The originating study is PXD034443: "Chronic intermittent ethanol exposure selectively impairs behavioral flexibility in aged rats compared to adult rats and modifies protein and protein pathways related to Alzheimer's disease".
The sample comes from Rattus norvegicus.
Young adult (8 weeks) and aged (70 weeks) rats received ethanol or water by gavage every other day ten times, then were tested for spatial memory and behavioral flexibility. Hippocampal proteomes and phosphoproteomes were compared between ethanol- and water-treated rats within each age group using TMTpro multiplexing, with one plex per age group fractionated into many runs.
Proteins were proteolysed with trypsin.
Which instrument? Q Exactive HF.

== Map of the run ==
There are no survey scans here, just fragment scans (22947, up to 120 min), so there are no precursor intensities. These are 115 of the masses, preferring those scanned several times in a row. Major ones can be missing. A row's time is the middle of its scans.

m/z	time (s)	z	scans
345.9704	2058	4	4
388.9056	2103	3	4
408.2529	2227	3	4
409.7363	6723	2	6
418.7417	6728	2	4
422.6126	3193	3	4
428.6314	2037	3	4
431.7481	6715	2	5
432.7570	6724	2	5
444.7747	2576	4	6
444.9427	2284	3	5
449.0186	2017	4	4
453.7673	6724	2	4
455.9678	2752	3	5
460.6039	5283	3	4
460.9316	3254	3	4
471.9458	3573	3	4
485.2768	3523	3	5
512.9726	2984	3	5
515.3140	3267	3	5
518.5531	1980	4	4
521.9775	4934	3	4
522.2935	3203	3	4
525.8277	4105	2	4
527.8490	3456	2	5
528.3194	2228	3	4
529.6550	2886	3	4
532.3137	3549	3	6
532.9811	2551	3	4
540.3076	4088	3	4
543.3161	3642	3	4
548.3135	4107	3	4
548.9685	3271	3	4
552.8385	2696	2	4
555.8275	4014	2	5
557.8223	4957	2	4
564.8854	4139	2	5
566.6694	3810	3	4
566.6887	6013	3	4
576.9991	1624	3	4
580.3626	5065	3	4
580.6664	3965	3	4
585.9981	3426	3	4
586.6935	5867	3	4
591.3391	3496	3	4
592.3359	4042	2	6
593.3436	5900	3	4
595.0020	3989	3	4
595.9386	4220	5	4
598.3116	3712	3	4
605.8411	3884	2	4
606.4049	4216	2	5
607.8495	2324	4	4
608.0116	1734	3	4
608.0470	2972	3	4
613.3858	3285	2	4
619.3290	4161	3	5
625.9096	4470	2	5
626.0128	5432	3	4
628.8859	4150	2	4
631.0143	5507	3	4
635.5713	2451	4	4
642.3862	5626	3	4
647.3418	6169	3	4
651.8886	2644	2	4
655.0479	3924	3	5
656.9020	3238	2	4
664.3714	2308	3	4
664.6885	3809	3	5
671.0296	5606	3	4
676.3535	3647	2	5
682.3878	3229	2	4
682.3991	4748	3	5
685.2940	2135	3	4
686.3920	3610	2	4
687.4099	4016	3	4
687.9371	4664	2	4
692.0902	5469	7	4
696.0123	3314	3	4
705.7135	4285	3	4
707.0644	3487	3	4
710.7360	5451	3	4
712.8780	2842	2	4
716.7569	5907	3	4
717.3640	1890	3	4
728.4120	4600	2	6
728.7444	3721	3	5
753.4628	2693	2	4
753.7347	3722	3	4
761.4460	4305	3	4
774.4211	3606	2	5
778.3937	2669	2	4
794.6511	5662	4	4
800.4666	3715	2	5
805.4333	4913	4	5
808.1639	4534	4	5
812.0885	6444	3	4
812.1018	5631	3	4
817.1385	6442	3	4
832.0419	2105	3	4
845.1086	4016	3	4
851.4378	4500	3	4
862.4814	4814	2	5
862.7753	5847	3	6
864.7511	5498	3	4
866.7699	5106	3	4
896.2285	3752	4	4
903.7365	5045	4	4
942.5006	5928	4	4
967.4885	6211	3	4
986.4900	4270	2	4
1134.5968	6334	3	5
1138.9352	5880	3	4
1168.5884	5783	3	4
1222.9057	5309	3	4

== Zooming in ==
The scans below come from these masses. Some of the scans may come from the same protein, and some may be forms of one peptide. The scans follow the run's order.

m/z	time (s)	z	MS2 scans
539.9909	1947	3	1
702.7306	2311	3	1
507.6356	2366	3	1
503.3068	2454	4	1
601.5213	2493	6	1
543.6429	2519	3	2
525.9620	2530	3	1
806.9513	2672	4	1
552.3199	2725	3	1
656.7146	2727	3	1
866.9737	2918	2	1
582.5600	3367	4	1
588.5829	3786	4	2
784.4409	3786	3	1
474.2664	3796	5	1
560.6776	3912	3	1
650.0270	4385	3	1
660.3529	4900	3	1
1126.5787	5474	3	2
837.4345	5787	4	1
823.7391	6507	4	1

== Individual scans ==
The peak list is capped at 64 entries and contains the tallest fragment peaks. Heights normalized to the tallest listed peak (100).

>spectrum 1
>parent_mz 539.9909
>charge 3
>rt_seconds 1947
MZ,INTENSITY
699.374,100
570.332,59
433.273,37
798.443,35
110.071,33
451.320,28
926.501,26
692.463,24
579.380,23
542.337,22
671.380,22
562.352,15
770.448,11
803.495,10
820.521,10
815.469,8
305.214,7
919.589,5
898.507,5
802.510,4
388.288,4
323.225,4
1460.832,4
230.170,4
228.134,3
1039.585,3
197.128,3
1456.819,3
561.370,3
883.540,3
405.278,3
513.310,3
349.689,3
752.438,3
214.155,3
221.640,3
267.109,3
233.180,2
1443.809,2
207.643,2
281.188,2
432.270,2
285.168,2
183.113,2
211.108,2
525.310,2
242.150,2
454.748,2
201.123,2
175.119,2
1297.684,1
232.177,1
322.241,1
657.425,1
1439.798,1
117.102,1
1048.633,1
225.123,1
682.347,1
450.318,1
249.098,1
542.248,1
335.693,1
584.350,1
Candidate peptides:
1. [+304.2071]-QHEVQLQK[+304.2071] 0.99
Peaks accounted for: 110.071 Imm-H | 214.155 internal-QL-CO | 228.134 internal-VQ | 242.150 internal-QL | 249.098 internal-HE-H2O | 267.109 internal-HE | 305.214 intact tag | 405.278 a1 | 433.273 b1 | 451.320 y1 | 454.748 b5-H2O(2+) | 542.337 a2 | 561.370 y2-H2O | 562.352 y2-NH3 | 570.332 b2 | 579.380 y2 | 671.380 a3 | 682.347 b3-NH3 | 692.463 y3 | 699.374 b3 | 770.448 a4 | 798.443 b4 | 802.510 y4-H2O | 803.495 y4-NH3 | 820.521 y4 | 898.507 a5 | 919.589 y5 | 926.501 b5 | 1039.585 b6 | 1048.633 y6

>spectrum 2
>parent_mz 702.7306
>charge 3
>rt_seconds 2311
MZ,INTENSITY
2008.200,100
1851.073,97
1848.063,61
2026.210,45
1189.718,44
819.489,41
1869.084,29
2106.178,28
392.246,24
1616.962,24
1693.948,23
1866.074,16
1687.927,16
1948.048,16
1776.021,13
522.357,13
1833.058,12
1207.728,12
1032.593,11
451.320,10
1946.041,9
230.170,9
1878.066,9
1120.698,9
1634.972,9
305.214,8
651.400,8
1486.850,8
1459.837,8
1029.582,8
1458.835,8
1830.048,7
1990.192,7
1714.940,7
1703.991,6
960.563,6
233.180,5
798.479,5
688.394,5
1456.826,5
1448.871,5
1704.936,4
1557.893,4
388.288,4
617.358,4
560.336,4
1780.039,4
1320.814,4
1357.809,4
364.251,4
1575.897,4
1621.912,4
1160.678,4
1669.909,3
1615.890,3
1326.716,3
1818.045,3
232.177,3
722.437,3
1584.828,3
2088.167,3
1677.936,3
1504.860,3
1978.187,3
Candidate peptides:
1. [+304.2071]-SPAGAK[+304.2071]S[+79.9663]PAEAK[+304.2071] 0.99
Peaks accounted for: 305.214 intact tag | 364.251 a1 | 392.246 b1 | 451.320 y1 | 522.357 y2 | 560.336 b3 | 617.358 b4 | 651.400 y3 | 688.394 b5 | 722.437 y4 | 819.489 y5 | 1120.698 b6 | 1189.718 b7-H3PO4 | 1320.814 y7-H3PO4 | 1357.809 b9-H3PO4 | 1448.871 y9-H3PO4 | 1486.850 b10-H3PO4 | 1557.893 b11-H3PO4 | 1584.828 b10 | 1616.962 y11-H3PO4 | 1714.940 y11 | 2106.178 p

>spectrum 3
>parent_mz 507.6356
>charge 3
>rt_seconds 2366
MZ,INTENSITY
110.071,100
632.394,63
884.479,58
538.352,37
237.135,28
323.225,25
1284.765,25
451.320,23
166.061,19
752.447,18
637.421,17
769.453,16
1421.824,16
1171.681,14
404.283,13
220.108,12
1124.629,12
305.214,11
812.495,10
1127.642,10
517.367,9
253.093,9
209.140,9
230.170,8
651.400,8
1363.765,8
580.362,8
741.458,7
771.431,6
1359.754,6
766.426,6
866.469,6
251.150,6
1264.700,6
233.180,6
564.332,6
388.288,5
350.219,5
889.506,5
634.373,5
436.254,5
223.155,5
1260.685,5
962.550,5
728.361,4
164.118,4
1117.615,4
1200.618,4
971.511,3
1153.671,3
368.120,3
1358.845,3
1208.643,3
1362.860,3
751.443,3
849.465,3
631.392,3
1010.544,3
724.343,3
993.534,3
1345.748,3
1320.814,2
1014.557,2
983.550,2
Candidate peptides:
1. [+304.2071]-VLDHDVSK[+304.2071] 0.99
Peaks accounted for: 110.071 Imm-H | 253.093 internal-DH | 305.214 intact tag | 368.120 internal-DHD | 404.283 b1 | 436.254 y5-H2O(2+) | 451.320 y1 | 517.367 b2 | 538.352 y2 | 632.394 b3 | 637.421 y3 | 741.458 a4 | 751.443 b4-H2O | 752.447 y4 | 769.453 b4 | 866.469 b5-H2O | 884.479 b5 | 889.506 y5 | 983.550 b6 | 1117.615 y7

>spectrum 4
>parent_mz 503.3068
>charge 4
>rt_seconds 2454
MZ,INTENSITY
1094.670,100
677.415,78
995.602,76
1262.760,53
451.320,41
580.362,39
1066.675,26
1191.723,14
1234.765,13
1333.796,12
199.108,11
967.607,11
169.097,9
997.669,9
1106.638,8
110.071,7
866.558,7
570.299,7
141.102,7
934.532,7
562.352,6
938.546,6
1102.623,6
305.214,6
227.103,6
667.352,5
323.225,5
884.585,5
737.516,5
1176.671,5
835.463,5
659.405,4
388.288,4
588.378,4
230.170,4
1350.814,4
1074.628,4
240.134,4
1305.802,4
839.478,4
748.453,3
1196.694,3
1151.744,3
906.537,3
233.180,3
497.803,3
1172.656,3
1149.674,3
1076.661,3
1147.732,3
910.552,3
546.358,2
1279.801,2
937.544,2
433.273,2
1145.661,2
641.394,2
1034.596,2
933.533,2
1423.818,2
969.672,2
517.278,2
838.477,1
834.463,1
Candidate peptides:
1. [+304.2071]-K[+304.2071]EEVPAAPEK[+304.2071] 0.99
Peaks accounted for: 141.102 internal-PA-CO | 169.097 internal-PA | 199.108 internal-PE-CO | 227.103 internal-PE | 240.134 internal-PAA | 305.214 intact tag | 451.320 y1 | 562.352 y2-H2O | 580.362 y2 | 659.405 y3-H2O | 677.415 y3 | 737.516 b1 | 748.453 y4 | 866.558 b2 | 967.607 a3 | 995.602 b3 | 1066.675 a4 | 1076.661 b4-H2O | 1094.670 b4 | 1191.723 b5 | 1234.765 a6 | 1262.760 b6 | 1305.802 a7 | 1333.796 b7

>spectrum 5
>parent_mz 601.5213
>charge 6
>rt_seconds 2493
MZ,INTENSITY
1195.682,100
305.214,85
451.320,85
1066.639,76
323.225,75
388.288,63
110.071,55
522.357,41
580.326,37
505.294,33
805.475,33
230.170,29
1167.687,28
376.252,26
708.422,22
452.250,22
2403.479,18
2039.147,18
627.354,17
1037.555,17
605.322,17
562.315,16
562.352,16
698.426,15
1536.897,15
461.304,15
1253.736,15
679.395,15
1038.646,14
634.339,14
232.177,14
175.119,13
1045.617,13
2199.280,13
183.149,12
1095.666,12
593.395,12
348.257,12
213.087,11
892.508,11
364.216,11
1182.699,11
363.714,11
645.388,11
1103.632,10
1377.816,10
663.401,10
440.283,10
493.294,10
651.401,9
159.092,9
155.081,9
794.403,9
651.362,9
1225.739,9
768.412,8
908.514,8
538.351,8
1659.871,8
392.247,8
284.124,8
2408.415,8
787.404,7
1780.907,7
Candidate peptides:
1. [+304.2071]-AEEK[+304.2071]EPLTEK[+304.2071]PK[+304.2071]DSPGEAK[+304.2071] 0.99
Peaks accounted for: 284.124 internal-PGE | 305.214 intact tag | 348.257 a1 | 376.252 b1 | 451.320 y1 | 505.294 b2 | 522.357 y2 | 634.339 b3 | 645.388 internal-PK[+304.2071]D | 651.401 y3 | 663.401 internal-TEK[+304.2071] | 708.422 y4 | 805.475 y5 | 892.508 y6 | 1038.646 a4 | 1066.639 b4 | 1167.687 a5 | 1195.682 b5 | 1536.897 y9 | 2199.280 y12

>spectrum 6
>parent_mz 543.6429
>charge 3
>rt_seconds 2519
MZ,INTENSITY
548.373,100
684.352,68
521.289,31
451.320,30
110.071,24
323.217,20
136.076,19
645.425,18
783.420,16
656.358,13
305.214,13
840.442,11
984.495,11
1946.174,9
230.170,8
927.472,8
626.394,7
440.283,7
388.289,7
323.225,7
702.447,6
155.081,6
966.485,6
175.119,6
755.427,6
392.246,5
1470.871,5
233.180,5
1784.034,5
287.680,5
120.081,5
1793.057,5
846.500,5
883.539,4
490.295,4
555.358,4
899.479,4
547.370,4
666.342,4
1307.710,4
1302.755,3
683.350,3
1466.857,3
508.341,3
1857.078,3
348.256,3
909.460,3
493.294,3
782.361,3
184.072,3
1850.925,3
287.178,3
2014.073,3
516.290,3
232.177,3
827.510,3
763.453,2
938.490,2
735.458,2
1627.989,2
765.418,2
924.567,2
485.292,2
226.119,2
Candidate peptides:
1. [+304.2071]-SEYVGSGPPK[+304.2071] 0.99
Peaks accounted for: 136.076 Imm-Y | 155.081 internal-GP | 305.214 intact tag | 323.217 y3(2+) | 392.246 b1 | 451.320 y1 | 493.294 a2 | 521.289 b2 | 548.373 y2 | 645.425 y3 | 656.358 a3 | 666.342 b3-H2O | 684.352 b3 | 702.447 y4 | 755.427 a4 | 783.420 b4 | 840.442 b5 | 846.500 y6 | 899.479 a6 | 909.460 b6-H2O | 927.472 b6 | 966.485 b7-H2O | 984.495 b7

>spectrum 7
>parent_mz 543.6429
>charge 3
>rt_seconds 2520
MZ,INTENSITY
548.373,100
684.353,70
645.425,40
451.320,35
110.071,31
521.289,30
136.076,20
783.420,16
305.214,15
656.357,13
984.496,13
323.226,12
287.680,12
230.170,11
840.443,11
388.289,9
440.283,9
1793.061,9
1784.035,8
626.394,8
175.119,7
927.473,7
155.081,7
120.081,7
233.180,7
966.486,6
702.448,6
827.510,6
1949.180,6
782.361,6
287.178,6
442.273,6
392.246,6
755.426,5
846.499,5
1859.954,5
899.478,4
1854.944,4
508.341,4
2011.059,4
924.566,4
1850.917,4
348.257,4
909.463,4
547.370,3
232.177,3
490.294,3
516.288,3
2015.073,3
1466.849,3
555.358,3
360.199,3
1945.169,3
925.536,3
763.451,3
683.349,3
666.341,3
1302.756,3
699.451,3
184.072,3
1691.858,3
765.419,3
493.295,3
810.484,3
Same precursor as scan 6 and at about the same time. Recurring here: that scan's b5, b6, b7, y1, y2, y3, y4 and y6.
Candidate peptides:
1. [+304.2071]-SEYVGSGPPK[+304.2071] 0.99
Peaks accounted for: 136.076 Imm-Y | 155.081 internal-GP | 305.214 intact tag | 392.246 b1 | 451.320 y1 | 493.295 a2 | 521.289 b2 | 548.373 y2 | 645.425 y3 | 656.357 a3 | 666.341 b3-H2O | 684.353 b3 | 702.448 y4 | 755.426 a4 | 783.420 b4 | 840.443 b5 | 846.499 y6 | 899.478 a6 | 909.463 b6-H2O | 927.473 b6 | 966.486 b7-H2O | 984.496 b7

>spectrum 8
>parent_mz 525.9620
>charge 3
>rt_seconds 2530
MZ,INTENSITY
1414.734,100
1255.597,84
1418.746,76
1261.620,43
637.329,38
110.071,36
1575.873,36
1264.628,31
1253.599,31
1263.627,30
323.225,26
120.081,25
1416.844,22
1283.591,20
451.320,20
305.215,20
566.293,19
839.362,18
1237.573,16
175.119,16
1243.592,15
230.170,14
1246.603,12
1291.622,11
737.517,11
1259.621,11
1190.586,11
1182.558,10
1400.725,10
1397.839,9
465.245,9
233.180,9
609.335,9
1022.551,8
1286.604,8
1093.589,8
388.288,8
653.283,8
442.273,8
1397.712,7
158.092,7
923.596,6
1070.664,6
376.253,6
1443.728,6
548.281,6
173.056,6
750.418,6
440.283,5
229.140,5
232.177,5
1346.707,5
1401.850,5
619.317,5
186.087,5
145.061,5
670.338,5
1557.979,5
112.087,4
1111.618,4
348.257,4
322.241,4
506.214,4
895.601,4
Candidate peptides:
1. [+304.2071]-K[+304.2071]WFC[+57.0215]NGR 0.90
Peaks accounted for: 112.087 Imm-R-NH3 | 120.081 Imm-F | 158.092 y1-NH3 | 175.119 y1 | 305.215 intact tag | 506.214 y4 | 653.283 y5 | 737.517 b1 | 839.362 y6 | 895.601 a2 | 923.596 b2 | 1070.664 b3 | 1575.873 p

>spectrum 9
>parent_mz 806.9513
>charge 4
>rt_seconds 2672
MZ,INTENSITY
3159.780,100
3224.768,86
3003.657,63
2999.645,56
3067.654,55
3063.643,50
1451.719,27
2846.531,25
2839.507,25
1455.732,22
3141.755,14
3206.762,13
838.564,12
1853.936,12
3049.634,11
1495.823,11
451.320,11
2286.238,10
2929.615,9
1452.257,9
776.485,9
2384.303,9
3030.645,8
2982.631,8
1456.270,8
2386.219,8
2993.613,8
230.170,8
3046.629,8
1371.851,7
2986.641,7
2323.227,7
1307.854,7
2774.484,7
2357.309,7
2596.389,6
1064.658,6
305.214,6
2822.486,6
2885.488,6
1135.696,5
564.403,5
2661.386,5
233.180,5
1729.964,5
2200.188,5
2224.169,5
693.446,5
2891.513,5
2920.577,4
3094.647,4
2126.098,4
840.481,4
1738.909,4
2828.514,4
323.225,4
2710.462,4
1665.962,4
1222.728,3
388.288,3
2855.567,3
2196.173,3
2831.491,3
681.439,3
Candidate peptides:
1. [+304.2071]-TK[+304.2071]PEASGTDNEDK[+304.2071]VM[+15.9949]EIK[+304.2071] 0.90
Peaks accounted for: 305.214 intact tag | 451.320 y1 | 564.403 y2 | 693.446 y3 | 776.485 y4-CH4SO | 838.564 b2 | 840.481 y4 | 1064.658 b4 | 1135.696 b5 | 1222.728 b6 | 1307.854 y6-CH4SO | 1371.851 y6 | 1495.823 b9 | 1665.962 y9-CH4SO | 1729.964 y9 | 1738.909 b11 | 1853.936 b12 | 2286.238 b13 | 2323.227 y16-CH4SO | 2661.386 b16 | 2710.462 b17-CH4SO | 2774.484 b17 | 3224.768 p

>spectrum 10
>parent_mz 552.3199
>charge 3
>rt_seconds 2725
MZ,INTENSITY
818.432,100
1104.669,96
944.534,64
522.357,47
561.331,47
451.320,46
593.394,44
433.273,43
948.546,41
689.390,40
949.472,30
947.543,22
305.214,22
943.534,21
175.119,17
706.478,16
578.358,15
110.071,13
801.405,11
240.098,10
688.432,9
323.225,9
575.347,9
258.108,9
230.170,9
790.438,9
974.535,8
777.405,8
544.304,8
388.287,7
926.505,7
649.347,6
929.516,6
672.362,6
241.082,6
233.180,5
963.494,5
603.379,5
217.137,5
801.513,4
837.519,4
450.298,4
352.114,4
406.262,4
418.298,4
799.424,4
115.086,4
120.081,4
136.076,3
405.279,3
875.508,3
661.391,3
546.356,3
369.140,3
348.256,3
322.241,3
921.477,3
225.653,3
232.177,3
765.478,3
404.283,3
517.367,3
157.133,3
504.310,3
Candidate peptides:
1. [+304.2071]-QQQEMLAAK[+304.2071] 0.99
Peaks accounted for: 240.098 internal-QE-H2O | 258.108 internal-QE | 305.214 intact tag | 405.279 a1 | 433.273 b1 | 451.320 y1 | 522.357 y2 | 544.304 b2-NH3 | 561.331 b2 | 593.394 y3 | 661.391 a3 | 672.362 b3-NH3 | 689.390 b3 | 706.478 y4 | 790.438 a4 | 801.405 b4-NH3 | 818.432 b4 | 837.519 y5 | 921.477 a5 | 948.546 y6-H2O | 949.472 b5

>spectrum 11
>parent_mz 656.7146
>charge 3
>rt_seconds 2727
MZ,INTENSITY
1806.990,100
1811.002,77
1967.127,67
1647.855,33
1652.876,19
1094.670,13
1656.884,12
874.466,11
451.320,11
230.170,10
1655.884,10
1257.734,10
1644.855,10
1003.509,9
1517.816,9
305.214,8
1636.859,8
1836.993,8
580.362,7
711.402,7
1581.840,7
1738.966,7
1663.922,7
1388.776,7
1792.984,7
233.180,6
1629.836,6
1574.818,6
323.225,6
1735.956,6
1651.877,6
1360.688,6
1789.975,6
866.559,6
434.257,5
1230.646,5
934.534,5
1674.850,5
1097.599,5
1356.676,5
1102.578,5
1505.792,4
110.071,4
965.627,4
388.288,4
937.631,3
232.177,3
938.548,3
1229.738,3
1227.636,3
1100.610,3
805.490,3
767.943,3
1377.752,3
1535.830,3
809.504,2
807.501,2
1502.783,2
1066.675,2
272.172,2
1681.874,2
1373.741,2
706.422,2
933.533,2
Candidate peptides:
1. [+304.2071]-EK[+304.2071]VEYMEK[+304.2071] 0.99
Peaks accounted for: 305.214 intact tag | 434.257 b1 | 451.320 y1 | 580.362 y2 | 711.402 y3 | 767.943 y7(2+) | 866.559 b2 | 874.466 y4 | 937.631 a3 | 965.627 b3 | 1003.509 y5 | 1066.675 a4 | 1094.670 b4 | 1102.578 y6 | 1229.738 a5 | 1257.734 b5 | 1388.776 b6 | 1517.816 b7

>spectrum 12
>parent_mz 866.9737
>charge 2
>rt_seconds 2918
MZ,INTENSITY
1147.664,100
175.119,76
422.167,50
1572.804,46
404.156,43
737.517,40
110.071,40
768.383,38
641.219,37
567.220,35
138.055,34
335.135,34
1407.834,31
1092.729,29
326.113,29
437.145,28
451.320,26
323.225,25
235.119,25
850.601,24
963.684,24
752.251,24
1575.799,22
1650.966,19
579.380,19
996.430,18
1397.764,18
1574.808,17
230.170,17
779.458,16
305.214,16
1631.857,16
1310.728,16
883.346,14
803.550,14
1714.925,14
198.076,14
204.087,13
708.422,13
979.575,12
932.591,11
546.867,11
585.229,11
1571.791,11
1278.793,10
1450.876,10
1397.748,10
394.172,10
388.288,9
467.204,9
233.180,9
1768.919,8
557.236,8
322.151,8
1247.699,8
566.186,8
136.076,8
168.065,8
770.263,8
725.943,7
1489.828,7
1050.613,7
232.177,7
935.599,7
Candidate peptides:
1. [+304.2071]-K[+304.2071]LLEGEEC[+47.9847]R 0.90
Peaks accounted for: 175.119 y1 | 305.214 intact tag | 326.113 y2 | 437.145 y3-H2O | 546.867 b4(2+) | 566.186 y4-H2O | 641.219 y5 | 737.517 b1 | 752.251 y6-H2O | 770.263 y6 | 850.601 b2 | 883.346 y7 | 963.684 b3 | 996.430 y8 | 1092.729 b4 | 1278.793 b6 | 1407.834 b7

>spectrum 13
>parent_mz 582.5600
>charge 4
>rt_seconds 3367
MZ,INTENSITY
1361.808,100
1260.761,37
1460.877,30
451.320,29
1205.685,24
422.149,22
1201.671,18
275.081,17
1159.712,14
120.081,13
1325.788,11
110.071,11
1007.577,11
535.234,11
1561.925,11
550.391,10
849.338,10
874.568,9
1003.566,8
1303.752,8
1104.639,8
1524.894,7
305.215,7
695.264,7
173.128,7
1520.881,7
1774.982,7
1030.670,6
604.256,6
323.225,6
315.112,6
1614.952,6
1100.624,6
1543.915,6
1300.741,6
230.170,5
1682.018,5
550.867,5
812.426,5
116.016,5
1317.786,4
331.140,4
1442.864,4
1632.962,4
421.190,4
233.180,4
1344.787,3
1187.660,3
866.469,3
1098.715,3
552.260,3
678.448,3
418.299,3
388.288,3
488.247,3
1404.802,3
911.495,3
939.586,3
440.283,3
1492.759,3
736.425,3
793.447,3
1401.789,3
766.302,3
Candidate peptides:
1. NC[+57.0215]FLC[+57.0215]ATVTTERPVQVK[+304.2071] 0.99
Peaks accounted for: 120.081 Imm-F | 275.081 b2 | 305.215 intact tag | 421.190 internal-C[+57.0215]FL | 422.149 b3 | 451.320 y1 | 488.247 internal-TTER | 535.234 b4 | 550.391 y2 | 678.448 y3 | 695.264 b5 | 766.302 b6 | 849.338 b7-H2O | 874.568 y5 | 1030.670 y6 | 1159.712 y7 | 1260.761 y8 | 1344.787 y9-NH3 | 1361.808 y9 | 1442.864 y10-H2O | 1460.877 y10 | 1543.915 y11-H2O | 1561.925 y11 | 1614.952 y12-H2O | 1632.962 y12 | 1774.982 y13-H2O

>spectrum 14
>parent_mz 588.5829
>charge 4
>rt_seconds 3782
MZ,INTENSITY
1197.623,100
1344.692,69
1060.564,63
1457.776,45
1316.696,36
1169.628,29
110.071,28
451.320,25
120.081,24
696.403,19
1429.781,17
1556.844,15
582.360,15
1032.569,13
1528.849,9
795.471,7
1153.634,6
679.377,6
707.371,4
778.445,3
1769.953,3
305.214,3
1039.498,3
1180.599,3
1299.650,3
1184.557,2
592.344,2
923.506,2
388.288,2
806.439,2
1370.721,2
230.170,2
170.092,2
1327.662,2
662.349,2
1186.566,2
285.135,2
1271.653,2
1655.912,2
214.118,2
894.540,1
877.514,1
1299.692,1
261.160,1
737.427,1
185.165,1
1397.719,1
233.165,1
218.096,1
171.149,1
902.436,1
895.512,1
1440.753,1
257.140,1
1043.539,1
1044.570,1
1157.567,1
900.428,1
Candidate peptides:
1. [+304.2071]-FREWHHFLVVNMK[+304.2071] 0.99
Peaks accounted for: 110.071 Imm-H | 120.081 Imm-F | 214.118 internal-VN | 233.165 internal-FL-CO | 257.140 internal-HF-CO | 261.160 internal-FL | 285.135 internal-HF | 305.214 intact tag | 451.320 y1 | 582.360 y2 | 679.377 y3-NH3 | 696.403 y3 | 737.427 b3 | 778.445 y4-NH3 | 795.471 y4 | 877.514 y5-NH3 | 894.540 y5 | 895.512 a4 | 923.506 b4 | 1032.569 a5 | 1043.539 b5-NH3 | 1060.564 b5 | 1169.628 a6 | 1180.599 b6-NH3 | 1197.623 b6 | 1316.696 a7 | 1327.662 b7-NH3 | 1344.692 b7 | 1429.781 a8 | 1440.753 b8-NH3 | 1457.776 b8 | 1528.849 a9 | 1556.844 b9 | 1655.912 b10 | 1769.953 b11

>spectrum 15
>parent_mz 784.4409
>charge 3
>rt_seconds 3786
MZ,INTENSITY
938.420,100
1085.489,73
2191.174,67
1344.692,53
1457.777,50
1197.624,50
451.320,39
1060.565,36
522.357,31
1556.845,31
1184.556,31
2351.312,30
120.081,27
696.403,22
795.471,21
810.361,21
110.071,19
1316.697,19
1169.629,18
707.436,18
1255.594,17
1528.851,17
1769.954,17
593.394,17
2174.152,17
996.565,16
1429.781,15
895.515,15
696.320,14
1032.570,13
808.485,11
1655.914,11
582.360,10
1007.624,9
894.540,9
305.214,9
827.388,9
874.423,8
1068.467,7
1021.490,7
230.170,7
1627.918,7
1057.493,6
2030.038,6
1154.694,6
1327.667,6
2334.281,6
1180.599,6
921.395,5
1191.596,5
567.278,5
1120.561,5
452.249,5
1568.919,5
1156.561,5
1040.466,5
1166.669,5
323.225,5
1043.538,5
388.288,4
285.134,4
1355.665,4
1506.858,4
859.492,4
The same neutral mass as scan 14, at another charge and at about the same time. The peaks in common include scan 14's b9, b10, b11, y1, y2, y3, y4 and y5.
Candidate peptides:
1. [+304.2071]-FREWHHFLVVNMK[+304.2071] 0.99
Peaks accounted for: 110.071 Imm-H | 120.081 Imm-F | 305.214 intact tag | 451.320 y1 | 582.360 y2 | 696.403 y3 | 795.471 y4 | 894.540 y5 | 1007.624 y6 | 1032.570 a5 | 1043.538 b5-NH3 | 1060.565 b5 | 1154.694 y7 | 1169.629 a6 | 1180.599 b6-NH3 | 1197.624 b6 | 1316.697 a7 | 1327.667 b7-NH3 | 1344.692 b7 | 1429.781 a8 | 1457.777 b8 | 1528.851 a9 | 1556.845 b9 | 1627.918 a10 | 1655.914 b10 | 1769.954 b11 | 2351.312 p

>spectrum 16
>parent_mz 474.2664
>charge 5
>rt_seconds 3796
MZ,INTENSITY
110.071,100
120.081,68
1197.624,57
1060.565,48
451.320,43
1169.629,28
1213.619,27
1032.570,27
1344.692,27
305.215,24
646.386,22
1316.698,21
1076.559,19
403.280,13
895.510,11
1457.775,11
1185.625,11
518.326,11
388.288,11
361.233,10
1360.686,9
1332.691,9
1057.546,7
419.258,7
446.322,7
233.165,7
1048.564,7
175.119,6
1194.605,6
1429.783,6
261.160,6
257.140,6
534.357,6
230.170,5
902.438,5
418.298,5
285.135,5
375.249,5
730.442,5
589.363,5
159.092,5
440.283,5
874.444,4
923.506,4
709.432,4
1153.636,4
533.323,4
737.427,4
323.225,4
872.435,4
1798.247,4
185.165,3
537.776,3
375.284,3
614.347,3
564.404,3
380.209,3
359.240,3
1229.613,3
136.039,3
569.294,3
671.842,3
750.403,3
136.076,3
Against scan 14, the neutral mass is about 15.99 Da heavier. Shared peaks include scan 14's b3, b4, b5, b6, b7, b8 and y1.
Candidate peptides:
1. [+304.2071]-FREWHHFLVVNM[+15.9949]K[+304.2071] 0.99
Peaks accounted for: 110.071 Imm-H | 120.081 Imm-F | 159.092 Imm-W | 233.165 internal-FL-CO | 257.140 internal-HF-CO | 261.160 internal-FL | 285.135 internal-HF | 305.215 intact tag | 451.320 y1 | 534.357 y2-CH4SO | 709.432 a3 | 737.427 b3 | 895.510 a4 | 923.506 b4 | 1032.570 a5 | 1060.565 b5 | 1169.629 a6 | 1197.624 b6 | 1316.698 a7 | 1344.692 b7 | 1429.783 a8 | 1457.775 b8

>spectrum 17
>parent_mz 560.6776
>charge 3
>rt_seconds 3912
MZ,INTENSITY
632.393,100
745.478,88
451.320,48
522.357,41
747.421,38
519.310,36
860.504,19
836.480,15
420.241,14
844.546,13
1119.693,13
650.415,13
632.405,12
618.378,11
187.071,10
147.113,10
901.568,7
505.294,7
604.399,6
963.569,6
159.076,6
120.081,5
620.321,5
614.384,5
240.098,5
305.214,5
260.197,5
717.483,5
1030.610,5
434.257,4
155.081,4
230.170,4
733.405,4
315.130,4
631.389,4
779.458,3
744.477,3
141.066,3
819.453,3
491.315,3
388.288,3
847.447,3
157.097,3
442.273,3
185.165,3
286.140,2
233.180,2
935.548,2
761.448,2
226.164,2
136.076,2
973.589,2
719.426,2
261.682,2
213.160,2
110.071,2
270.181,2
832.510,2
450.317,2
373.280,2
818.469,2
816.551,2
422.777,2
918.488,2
Candidate peptides:
1. [+304.2071]-DVILVGEQAK[+304.2071] 0.99
Peaks accounted for: 157.097 internal-VG | 159.076 internal-GE-CO | 185.165 internal-VI-CO | 187.071 internal-GE | 213.160 internal-VI | 226.164 y1(2+) | 261.682 y2(2+) | 270.181 internal-LVG | 286.140 internal-VGE | 305.214 intact tag | 315.130 internal-GEQ | 420.241 b1 | 451.320 y1 | 491.315 a2 | 519.310 b2 | 522.357 y2 | 604.399 a3 | 614.384 b3-H2O | 632.393 b3 | 632.405 y3-H2O | 650.415 y3 | 717.483 a4 | 745.478 b4 | 761.448 y4-H2O | 779.458 y4 | 816.551 a5 | 818.469 y5-H2O | 819.453 y5-NH3 | 836.480 y5 | 844.546 b5 | 901.568 b6 | 935.548 y6 | 1030.610 b7

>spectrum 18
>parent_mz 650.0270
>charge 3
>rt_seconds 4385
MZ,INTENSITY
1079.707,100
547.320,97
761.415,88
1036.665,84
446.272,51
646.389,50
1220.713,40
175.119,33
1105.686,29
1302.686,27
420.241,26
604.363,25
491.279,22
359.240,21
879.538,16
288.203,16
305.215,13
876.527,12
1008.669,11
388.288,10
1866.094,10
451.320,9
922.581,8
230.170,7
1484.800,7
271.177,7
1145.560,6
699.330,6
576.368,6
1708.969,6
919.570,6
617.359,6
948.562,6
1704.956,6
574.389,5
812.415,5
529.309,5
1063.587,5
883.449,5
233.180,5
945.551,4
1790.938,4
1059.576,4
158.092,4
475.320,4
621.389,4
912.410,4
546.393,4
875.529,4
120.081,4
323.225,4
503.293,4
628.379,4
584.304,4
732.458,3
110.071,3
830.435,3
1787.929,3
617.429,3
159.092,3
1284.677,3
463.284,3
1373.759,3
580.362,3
Candidate peptides:
1. [+304.2071]-DALK[+304.2071]C[+47.9847]DVTSALR 0.90
Peaks accounted for: 158.092 y1-NH3 | 175.119 y1 | 271.177 y2-NH3 | 288.203 y2 | 305.215 intact tag | 359.240 y3 | 420.241 b1 | 446.272 y4 | 463.284 a2 | 491.279 b2 | 529.309 y5-H2O | 546.393 internal-LK[+304.2071] | 547.320 y5 | 576.368 a3 | 584.304 internal-K[+304.2071]C[+47.9847] | 604.363 b3 | 617.429 internal-ALK[+304.2071] | 628.379 y6-H2O | 646.389 y6 | 699.330 internal-K[+304.2071]C[+47.9847]D | 761.415 y7 | 812.415 internal-LK[+304.2071]C[+47.9847]D | 912.410 y8 | 1008.669 a4 | 1036.665 b4 | 1284.677 b6-H2O | 1302.686 b6 | 1484.800 b8-H2O

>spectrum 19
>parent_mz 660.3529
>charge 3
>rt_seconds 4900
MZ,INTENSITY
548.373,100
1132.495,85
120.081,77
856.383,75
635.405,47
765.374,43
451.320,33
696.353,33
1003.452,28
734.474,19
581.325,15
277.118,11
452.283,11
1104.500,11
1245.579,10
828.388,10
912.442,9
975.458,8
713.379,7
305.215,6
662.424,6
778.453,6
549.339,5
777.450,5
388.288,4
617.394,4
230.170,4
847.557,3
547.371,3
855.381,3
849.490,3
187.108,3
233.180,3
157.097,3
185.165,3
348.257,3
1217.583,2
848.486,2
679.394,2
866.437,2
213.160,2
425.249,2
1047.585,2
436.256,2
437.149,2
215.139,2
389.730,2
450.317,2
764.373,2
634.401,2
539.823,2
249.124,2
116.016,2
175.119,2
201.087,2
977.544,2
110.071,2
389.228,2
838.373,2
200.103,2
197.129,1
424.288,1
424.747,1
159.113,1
Candidate peptides:
1. [+304.2071]-FEDC[+57.0215]FEIVSPK[+304.2071] 0.99
Peaks accounted for: 120.081 Imm-F | 159.113 internal-VS-CO | 185.165 internal-IV-CO | 187.108 internal-VS | 213.160 internal-IV | 249.124 internal-FE-CO | 277.118 internal-FE | 305.215 intact tag | 437.149 internal-C[+57.0215]FE | 451.320 y1 | 452.283 b1 | 548.373 y2 | 581.325 b2 | 617.394 y3-H2O | 635.405 y3 | 696.353 b3 | 734.474 y4 | 828.388 a4 | 838.373 b4-H2O | 847.557 y5 | 856.383 b4 | 975.458 a5 | 1003.452 b5 | 1104.500 a6 | 1132.495 b6 | 1217.583 a7 | 1245.579 b7

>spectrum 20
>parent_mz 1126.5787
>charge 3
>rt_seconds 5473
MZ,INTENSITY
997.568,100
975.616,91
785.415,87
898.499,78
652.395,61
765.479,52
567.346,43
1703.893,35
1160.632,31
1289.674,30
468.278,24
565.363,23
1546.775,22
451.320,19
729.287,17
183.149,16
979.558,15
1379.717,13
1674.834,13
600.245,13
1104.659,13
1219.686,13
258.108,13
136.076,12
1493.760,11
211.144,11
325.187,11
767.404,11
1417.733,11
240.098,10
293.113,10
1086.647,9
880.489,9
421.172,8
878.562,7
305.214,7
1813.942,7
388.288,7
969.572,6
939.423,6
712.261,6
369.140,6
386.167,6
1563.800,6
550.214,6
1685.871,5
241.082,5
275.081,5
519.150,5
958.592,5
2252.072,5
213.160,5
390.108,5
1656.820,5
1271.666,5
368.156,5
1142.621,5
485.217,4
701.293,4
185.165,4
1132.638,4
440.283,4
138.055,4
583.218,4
Candidate peptides:
1. [+304.2071]-YVW[+31.9898]LVYEQEQPLNC[+57.0215]DEPILSNK[+304.2071] 0.90
Peaks accounted for: 136.076 Imm-Y | 183.149 internal-PL-CO | 185.165 internal-LV-CO | 211.144 internal-PL | 213.160 internal-LV | 240.098 internal-EQ-H2O | 258.108 internal-EQ | 275.081 internal-NC[+57.0215] | 293.113 internal-YE | 305.214 intact tag | 325.187 internal-PLN | 368.156 internal-QEQ-H2O | 386.167 internal-QEQ | 390.108 internal-NC[+57.0215]D | 421.172 internal-YEQ | 440.283 a1 | 451.320 y1 | 468.278 b1 | 485.217 internal-PLNC[+57.0215] | 519.150 internal-NC[+57.0215]DE | 550.214 internal-YEQE | 565.363 y2 | 567.346 b2 | 600.245 internal-PLNC[+57.0215]D | 652.395 y3 | 729.287 internal-PLNC[+57.0215]DE | 765.479 y4 | 767.404 b3-H2O | 785.415 b3 | 878.562 y5 | 880.489 b4-H2O | 898.499 b4 | 958.592 y6-NH3 | 969.572 a5 | 975.616 y6 | 979.558 b5-H2O | 997.568 b5 | 1086.647 y7-H2O | 1104.659 y7 | 1132.638 a6 | 1142.621 b6-H2O | 1160.632 b6 | 1219.686 y8 | 1271.666 b7-H2O | 1289.674 b7 | 1379.717 y9 | 1417.733 b8 | 1493.760 y10 | 1546.775 b9 | 1656.820 b10-H2O | 1674.834 b10 | 1685.871 y12-H2O | 1703.893 y12 | 1813.942 y13-H2O

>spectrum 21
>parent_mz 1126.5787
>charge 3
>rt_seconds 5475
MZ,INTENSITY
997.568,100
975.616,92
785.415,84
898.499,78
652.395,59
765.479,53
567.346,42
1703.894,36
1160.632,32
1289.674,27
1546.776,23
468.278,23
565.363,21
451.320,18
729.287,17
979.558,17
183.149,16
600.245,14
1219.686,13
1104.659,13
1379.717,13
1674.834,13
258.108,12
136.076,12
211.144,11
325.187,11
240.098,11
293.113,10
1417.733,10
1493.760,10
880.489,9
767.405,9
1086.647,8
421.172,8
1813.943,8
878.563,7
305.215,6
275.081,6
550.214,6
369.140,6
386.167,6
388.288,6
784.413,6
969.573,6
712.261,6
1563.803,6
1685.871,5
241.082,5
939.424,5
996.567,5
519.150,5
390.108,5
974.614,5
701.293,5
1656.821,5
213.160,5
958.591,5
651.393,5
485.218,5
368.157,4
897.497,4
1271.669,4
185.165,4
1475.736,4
Same precursor as scan 20 and at about the same time. Recurring here: that scan's y4, y5, y6, y7, y8, y9, y10 and y12.
Candidate peptides:
1. [+304.2071]-YVW[+31.9898]LVYEQEQPLNC[+57.0215]DEPILSNK[+304.2071] 0.90
Peaks accounted for: 136.076 Imm-Y | 183.149 internal-PL-CO | 185.165 internal-LV-CO | 211.144 internal-PL | 213.160 internal-LV | 240.098 internal-EQ-H2O | 258.108 internal-EQ | 275.081 internal-NC[+57.0215] | 293.113 internal-YE | 305.215 intact tag | 325.187 internal-PLN | 368.157 internal-QEQ-H2O | 386.167 internal-QEQ | 390.108 internal-NC[+57.0215]D | 421.172 internal-YEQ | 451.320 y1 | 468.278 b1 | 485.218 internal-PLNC[+57.0215] | 519.150 internal-NC[+57.0215]DE | 550.214 internal-YEQE | 565.363 y2 | 567.346 b2 | 600.245 internal-PLNC[+57.0215]D | 652.395 y3 | 729.287 internal-PLNC[+57.0215]DE | 765.479 y4 | 767.405 b3-H2O | 785.415 b3 | 878.563 y5 | 880.489 b4-H2O | 898.499 b4 | 958.591 y6-NH3 | 969.573 a5 | 975.616 y6 | 979.558 b5-H2O | 997.568 b5 | 1086.647 y7-H2O | 1104.659 y7 | 1160.632 b6 | 1219.686 y8 | 1271.669 b7-H2O | 1289.674 b7 | 1379.717 y9 | 1417.733 b8 | 1475.736 y10-H2O | 1493.760 y10 | 1546.776 b9 | 1656.821 b10-H2O | 1674.834 b10 | 1685.871 y12-H2O | 1703.894 y12 | 1813.943 y13-H2O

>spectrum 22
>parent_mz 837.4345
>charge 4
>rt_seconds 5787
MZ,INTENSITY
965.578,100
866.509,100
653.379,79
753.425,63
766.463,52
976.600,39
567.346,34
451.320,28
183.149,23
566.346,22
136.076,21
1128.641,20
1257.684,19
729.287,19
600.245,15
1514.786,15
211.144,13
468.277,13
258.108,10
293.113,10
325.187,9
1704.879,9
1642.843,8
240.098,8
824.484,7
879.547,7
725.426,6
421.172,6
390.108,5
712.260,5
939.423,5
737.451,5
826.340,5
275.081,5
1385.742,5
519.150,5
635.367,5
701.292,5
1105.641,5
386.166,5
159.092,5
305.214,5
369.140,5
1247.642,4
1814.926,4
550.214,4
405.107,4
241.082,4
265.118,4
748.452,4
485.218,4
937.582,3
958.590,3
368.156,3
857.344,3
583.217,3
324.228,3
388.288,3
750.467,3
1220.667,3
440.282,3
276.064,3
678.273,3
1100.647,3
Against scan 20, the neutral mass is about 31.01 Da lighter. Shared peaks include that scan's b1, b2 and y1.
Candidate peptides:
1. [+304.2071]-YVWLVYEQEQPLNC[+57.0215]DEPILSN[+0.9840]K[+304.2071] 0.99
Peaks accounted for: 136.076 Imm-Y | 159.092 Imm-W | 183.149 internal-PL-CO | 211.144 internal-PL | 240.098 internal-EQ-H2O | 258.108 internal-EQ | 265.118 internal-YE-CO | 275.081 internal-NC[+57.0215] | 276.064 internal-C[+57.0215]D | 293.113 internal-YE | 305.214 intact tag | 324.228 internal-PIL | 325.187 internal-PLN | 368.156 internal-QEQ-H2O | 386.166 internal-QEQ | 390.108 internal-NC[+57.0215]D | 405.107 internal-C[+57.0215]DE | 421.172 internal-YEQ | 451.320 y1 | 468.277 b1 | 485.218 internal-PLNC[+57.0215] | 519.150 internal-NC[+57.0215]DE | 550.214 internal-YEQE | 566.346 y2 | 567.346 b2 | 600.245 internal-PLNC[+57.0215]D | 635.367 y3-H2O | 653.379 y3 | 725.426 a3 | 729.287 internal-PLNC[+57.0215]DE | 748.452 y4-H2O | 753.425 b3 | 766.463 y4 | 866.509 b4 | 879.547 y5 | 937.582 a5 | 958.590 y6-H2O | 965.578 b5 | 976.600 y6 | 1100.647 a6 | 1105.641 y7 | 1128.641 b6 | 1220.667 y8 | 1257.684 b7 | 1385.742 b8 | 1514.786 b9 | 1642.843 b10 | 1704.879 y12 | 1814.926 y13-H2O

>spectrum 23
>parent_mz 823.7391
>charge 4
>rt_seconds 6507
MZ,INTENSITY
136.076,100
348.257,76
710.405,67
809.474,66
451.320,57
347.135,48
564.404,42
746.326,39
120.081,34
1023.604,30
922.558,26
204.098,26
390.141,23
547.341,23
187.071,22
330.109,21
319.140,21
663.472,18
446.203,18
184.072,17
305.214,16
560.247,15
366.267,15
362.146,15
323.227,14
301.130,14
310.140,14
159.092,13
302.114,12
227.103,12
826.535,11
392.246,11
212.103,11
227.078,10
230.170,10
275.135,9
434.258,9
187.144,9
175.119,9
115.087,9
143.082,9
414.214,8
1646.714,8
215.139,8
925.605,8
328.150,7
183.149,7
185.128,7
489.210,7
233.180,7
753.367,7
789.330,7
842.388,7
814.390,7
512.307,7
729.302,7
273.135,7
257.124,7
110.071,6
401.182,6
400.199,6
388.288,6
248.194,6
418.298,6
Candidate peptides:
1. [+304.2071]-EIYVITPETFSTISVVGLIVYVIK[+304.2071] 0.90
Peaks accounted for: 120.081 Imm-F | 136.076 Imm-Y | 187.144 internal-IT-CO | 215.139 internal-IT | 227.103 internal-PE | 305.214 intact tag | 310.140 internal-TPE-H2O | 328.150 internal-TPE | 434.258 b1 | 451.320 y1 | 547.341 b2 | 564.404 y2 | 663.472 y3 | 710.405 b3 | 809.474 b4 | 826.535 y4 | 922.558 b5 | 925.605 y5 | 1023.604 b6

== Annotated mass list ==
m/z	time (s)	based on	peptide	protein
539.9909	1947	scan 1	[+304.2071]-QHEVQLQK[+304.2071]	Hdac5
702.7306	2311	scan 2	[+304.2071]-SPAGAK[+304.2071]S[+79.9663]PAEAK[+304.2071]	Nefh
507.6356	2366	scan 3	[+304.2071]-VLDHDVSK[+304.2071]	Nf2
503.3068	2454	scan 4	[+304.2071]-K[+304.2071]EEVPAAPEK[+304.2071]	Nefh
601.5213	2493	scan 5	[+304.2071]-AEEK[+304.2071]EPLTEK[+304.2071]PK[+304.2071]DSPGEAK[+304.2071]	Nefh
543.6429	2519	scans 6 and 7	[+304.2071]-SEYVGSGPPK[+304.2071]	Pebp1
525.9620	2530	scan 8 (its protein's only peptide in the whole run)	[+304.2071]-K[+304.2071]WFC[+57.0215]NGR	Upf1 (rests on one peptide)
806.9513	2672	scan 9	[+304.2071]-TK[+304.2071]PEASGTDNEDK[+304.2071]VM[+15.9949]EIK[+304.2071]	Gucy1a2
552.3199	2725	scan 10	[+304.2071]-QQQEMLAAK[+304.2071]	Hdac5
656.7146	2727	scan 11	[+304.2071]-EK[+304.2071]VEYMEK[+304.2071]	Nf2
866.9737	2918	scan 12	[+304.2071]-K[+304.2071]LLEGEEC[+47.9847]R	Nefh (or a close relative)
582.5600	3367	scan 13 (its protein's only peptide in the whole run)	NC[+57.0215]FLC[+57.0215]ATVTTERPVQVK[+304.2071]	Exoc1 (rests on one peptide)
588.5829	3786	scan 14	[+304.2071]-FREWHHFLVVNMK[+304.2071]	Pebp1
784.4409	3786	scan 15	[+304.2071]-FREWHHFLVVNMK[+304.2071]	Pebp1
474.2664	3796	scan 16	[+304.2071]-FREWHHFLVVNM[+15.9949]K[+304.2071]	Pebp1
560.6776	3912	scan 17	[+304.2071]-DVILVGEQAK[+304.2071]	Gucy1a2
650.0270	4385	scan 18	[+304.2071]-DALK[+304.2071]C[+47.9847]DVTSALR	Nefh
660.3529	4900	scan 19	[+304.2071]-FEDC[+57.0215]FEIVSPK[+304.2071]	Gucy1a2
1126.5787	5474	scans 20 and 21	[+304.2071]-YVW[+31.9898]LVYEQEQPLNC[+57.0215]DEPILSNK[+304.2071]	Pebp1
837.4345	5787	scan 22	[+304.2071]-YVWLVYEQEQPLNC[+57.0215]DEPILSN[+0.9840]K[+304.2071]	Pebp1
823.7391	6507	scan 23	[+304.2071]-EIYVITPETFSTISVVGLIVYVIK[+304.2071]	Atp5pb

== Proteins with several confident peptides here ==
- Scans 1 and 10: 2 peptides of Histone deacetylase (Hdac5, A0A8I6G4R8). These scans cover residues 109-116 and 120-128 of its 1114 residues.
- Scans 2, 4, 5, 12 and 18: 5 peptides of Neurofilament heavy polypeptide (Nefh, P16884). These scans cover residues 257-268, 400-408, 696-707, 924-942 and 993-1002 of its 1072 residues. 1 of the peptides could also come from a close relative.
- Scans 3 and 11: 2 peptides of Merlin (Nf2, Q63648). These scans cover residues 77-84 and 520-527 of its 586 residues.
- Scans 6, 7, 14, 15, 16, 20, 21 and 22: 3 peptides of Phosphatidylethanolamine-binding protein 1 (Pebp1, P31044). These scans cover residues 81-93, 104-113 and 120-141 of its 187 residues.
- Scans 9, 17 and 19: 3 peptides of Guanylate cyclase soluble subunit alpha-2 (Gucy1a2, Q9WVI4). These scans cover residues 358-368, 388-405 and 449-458 of its 730 residues.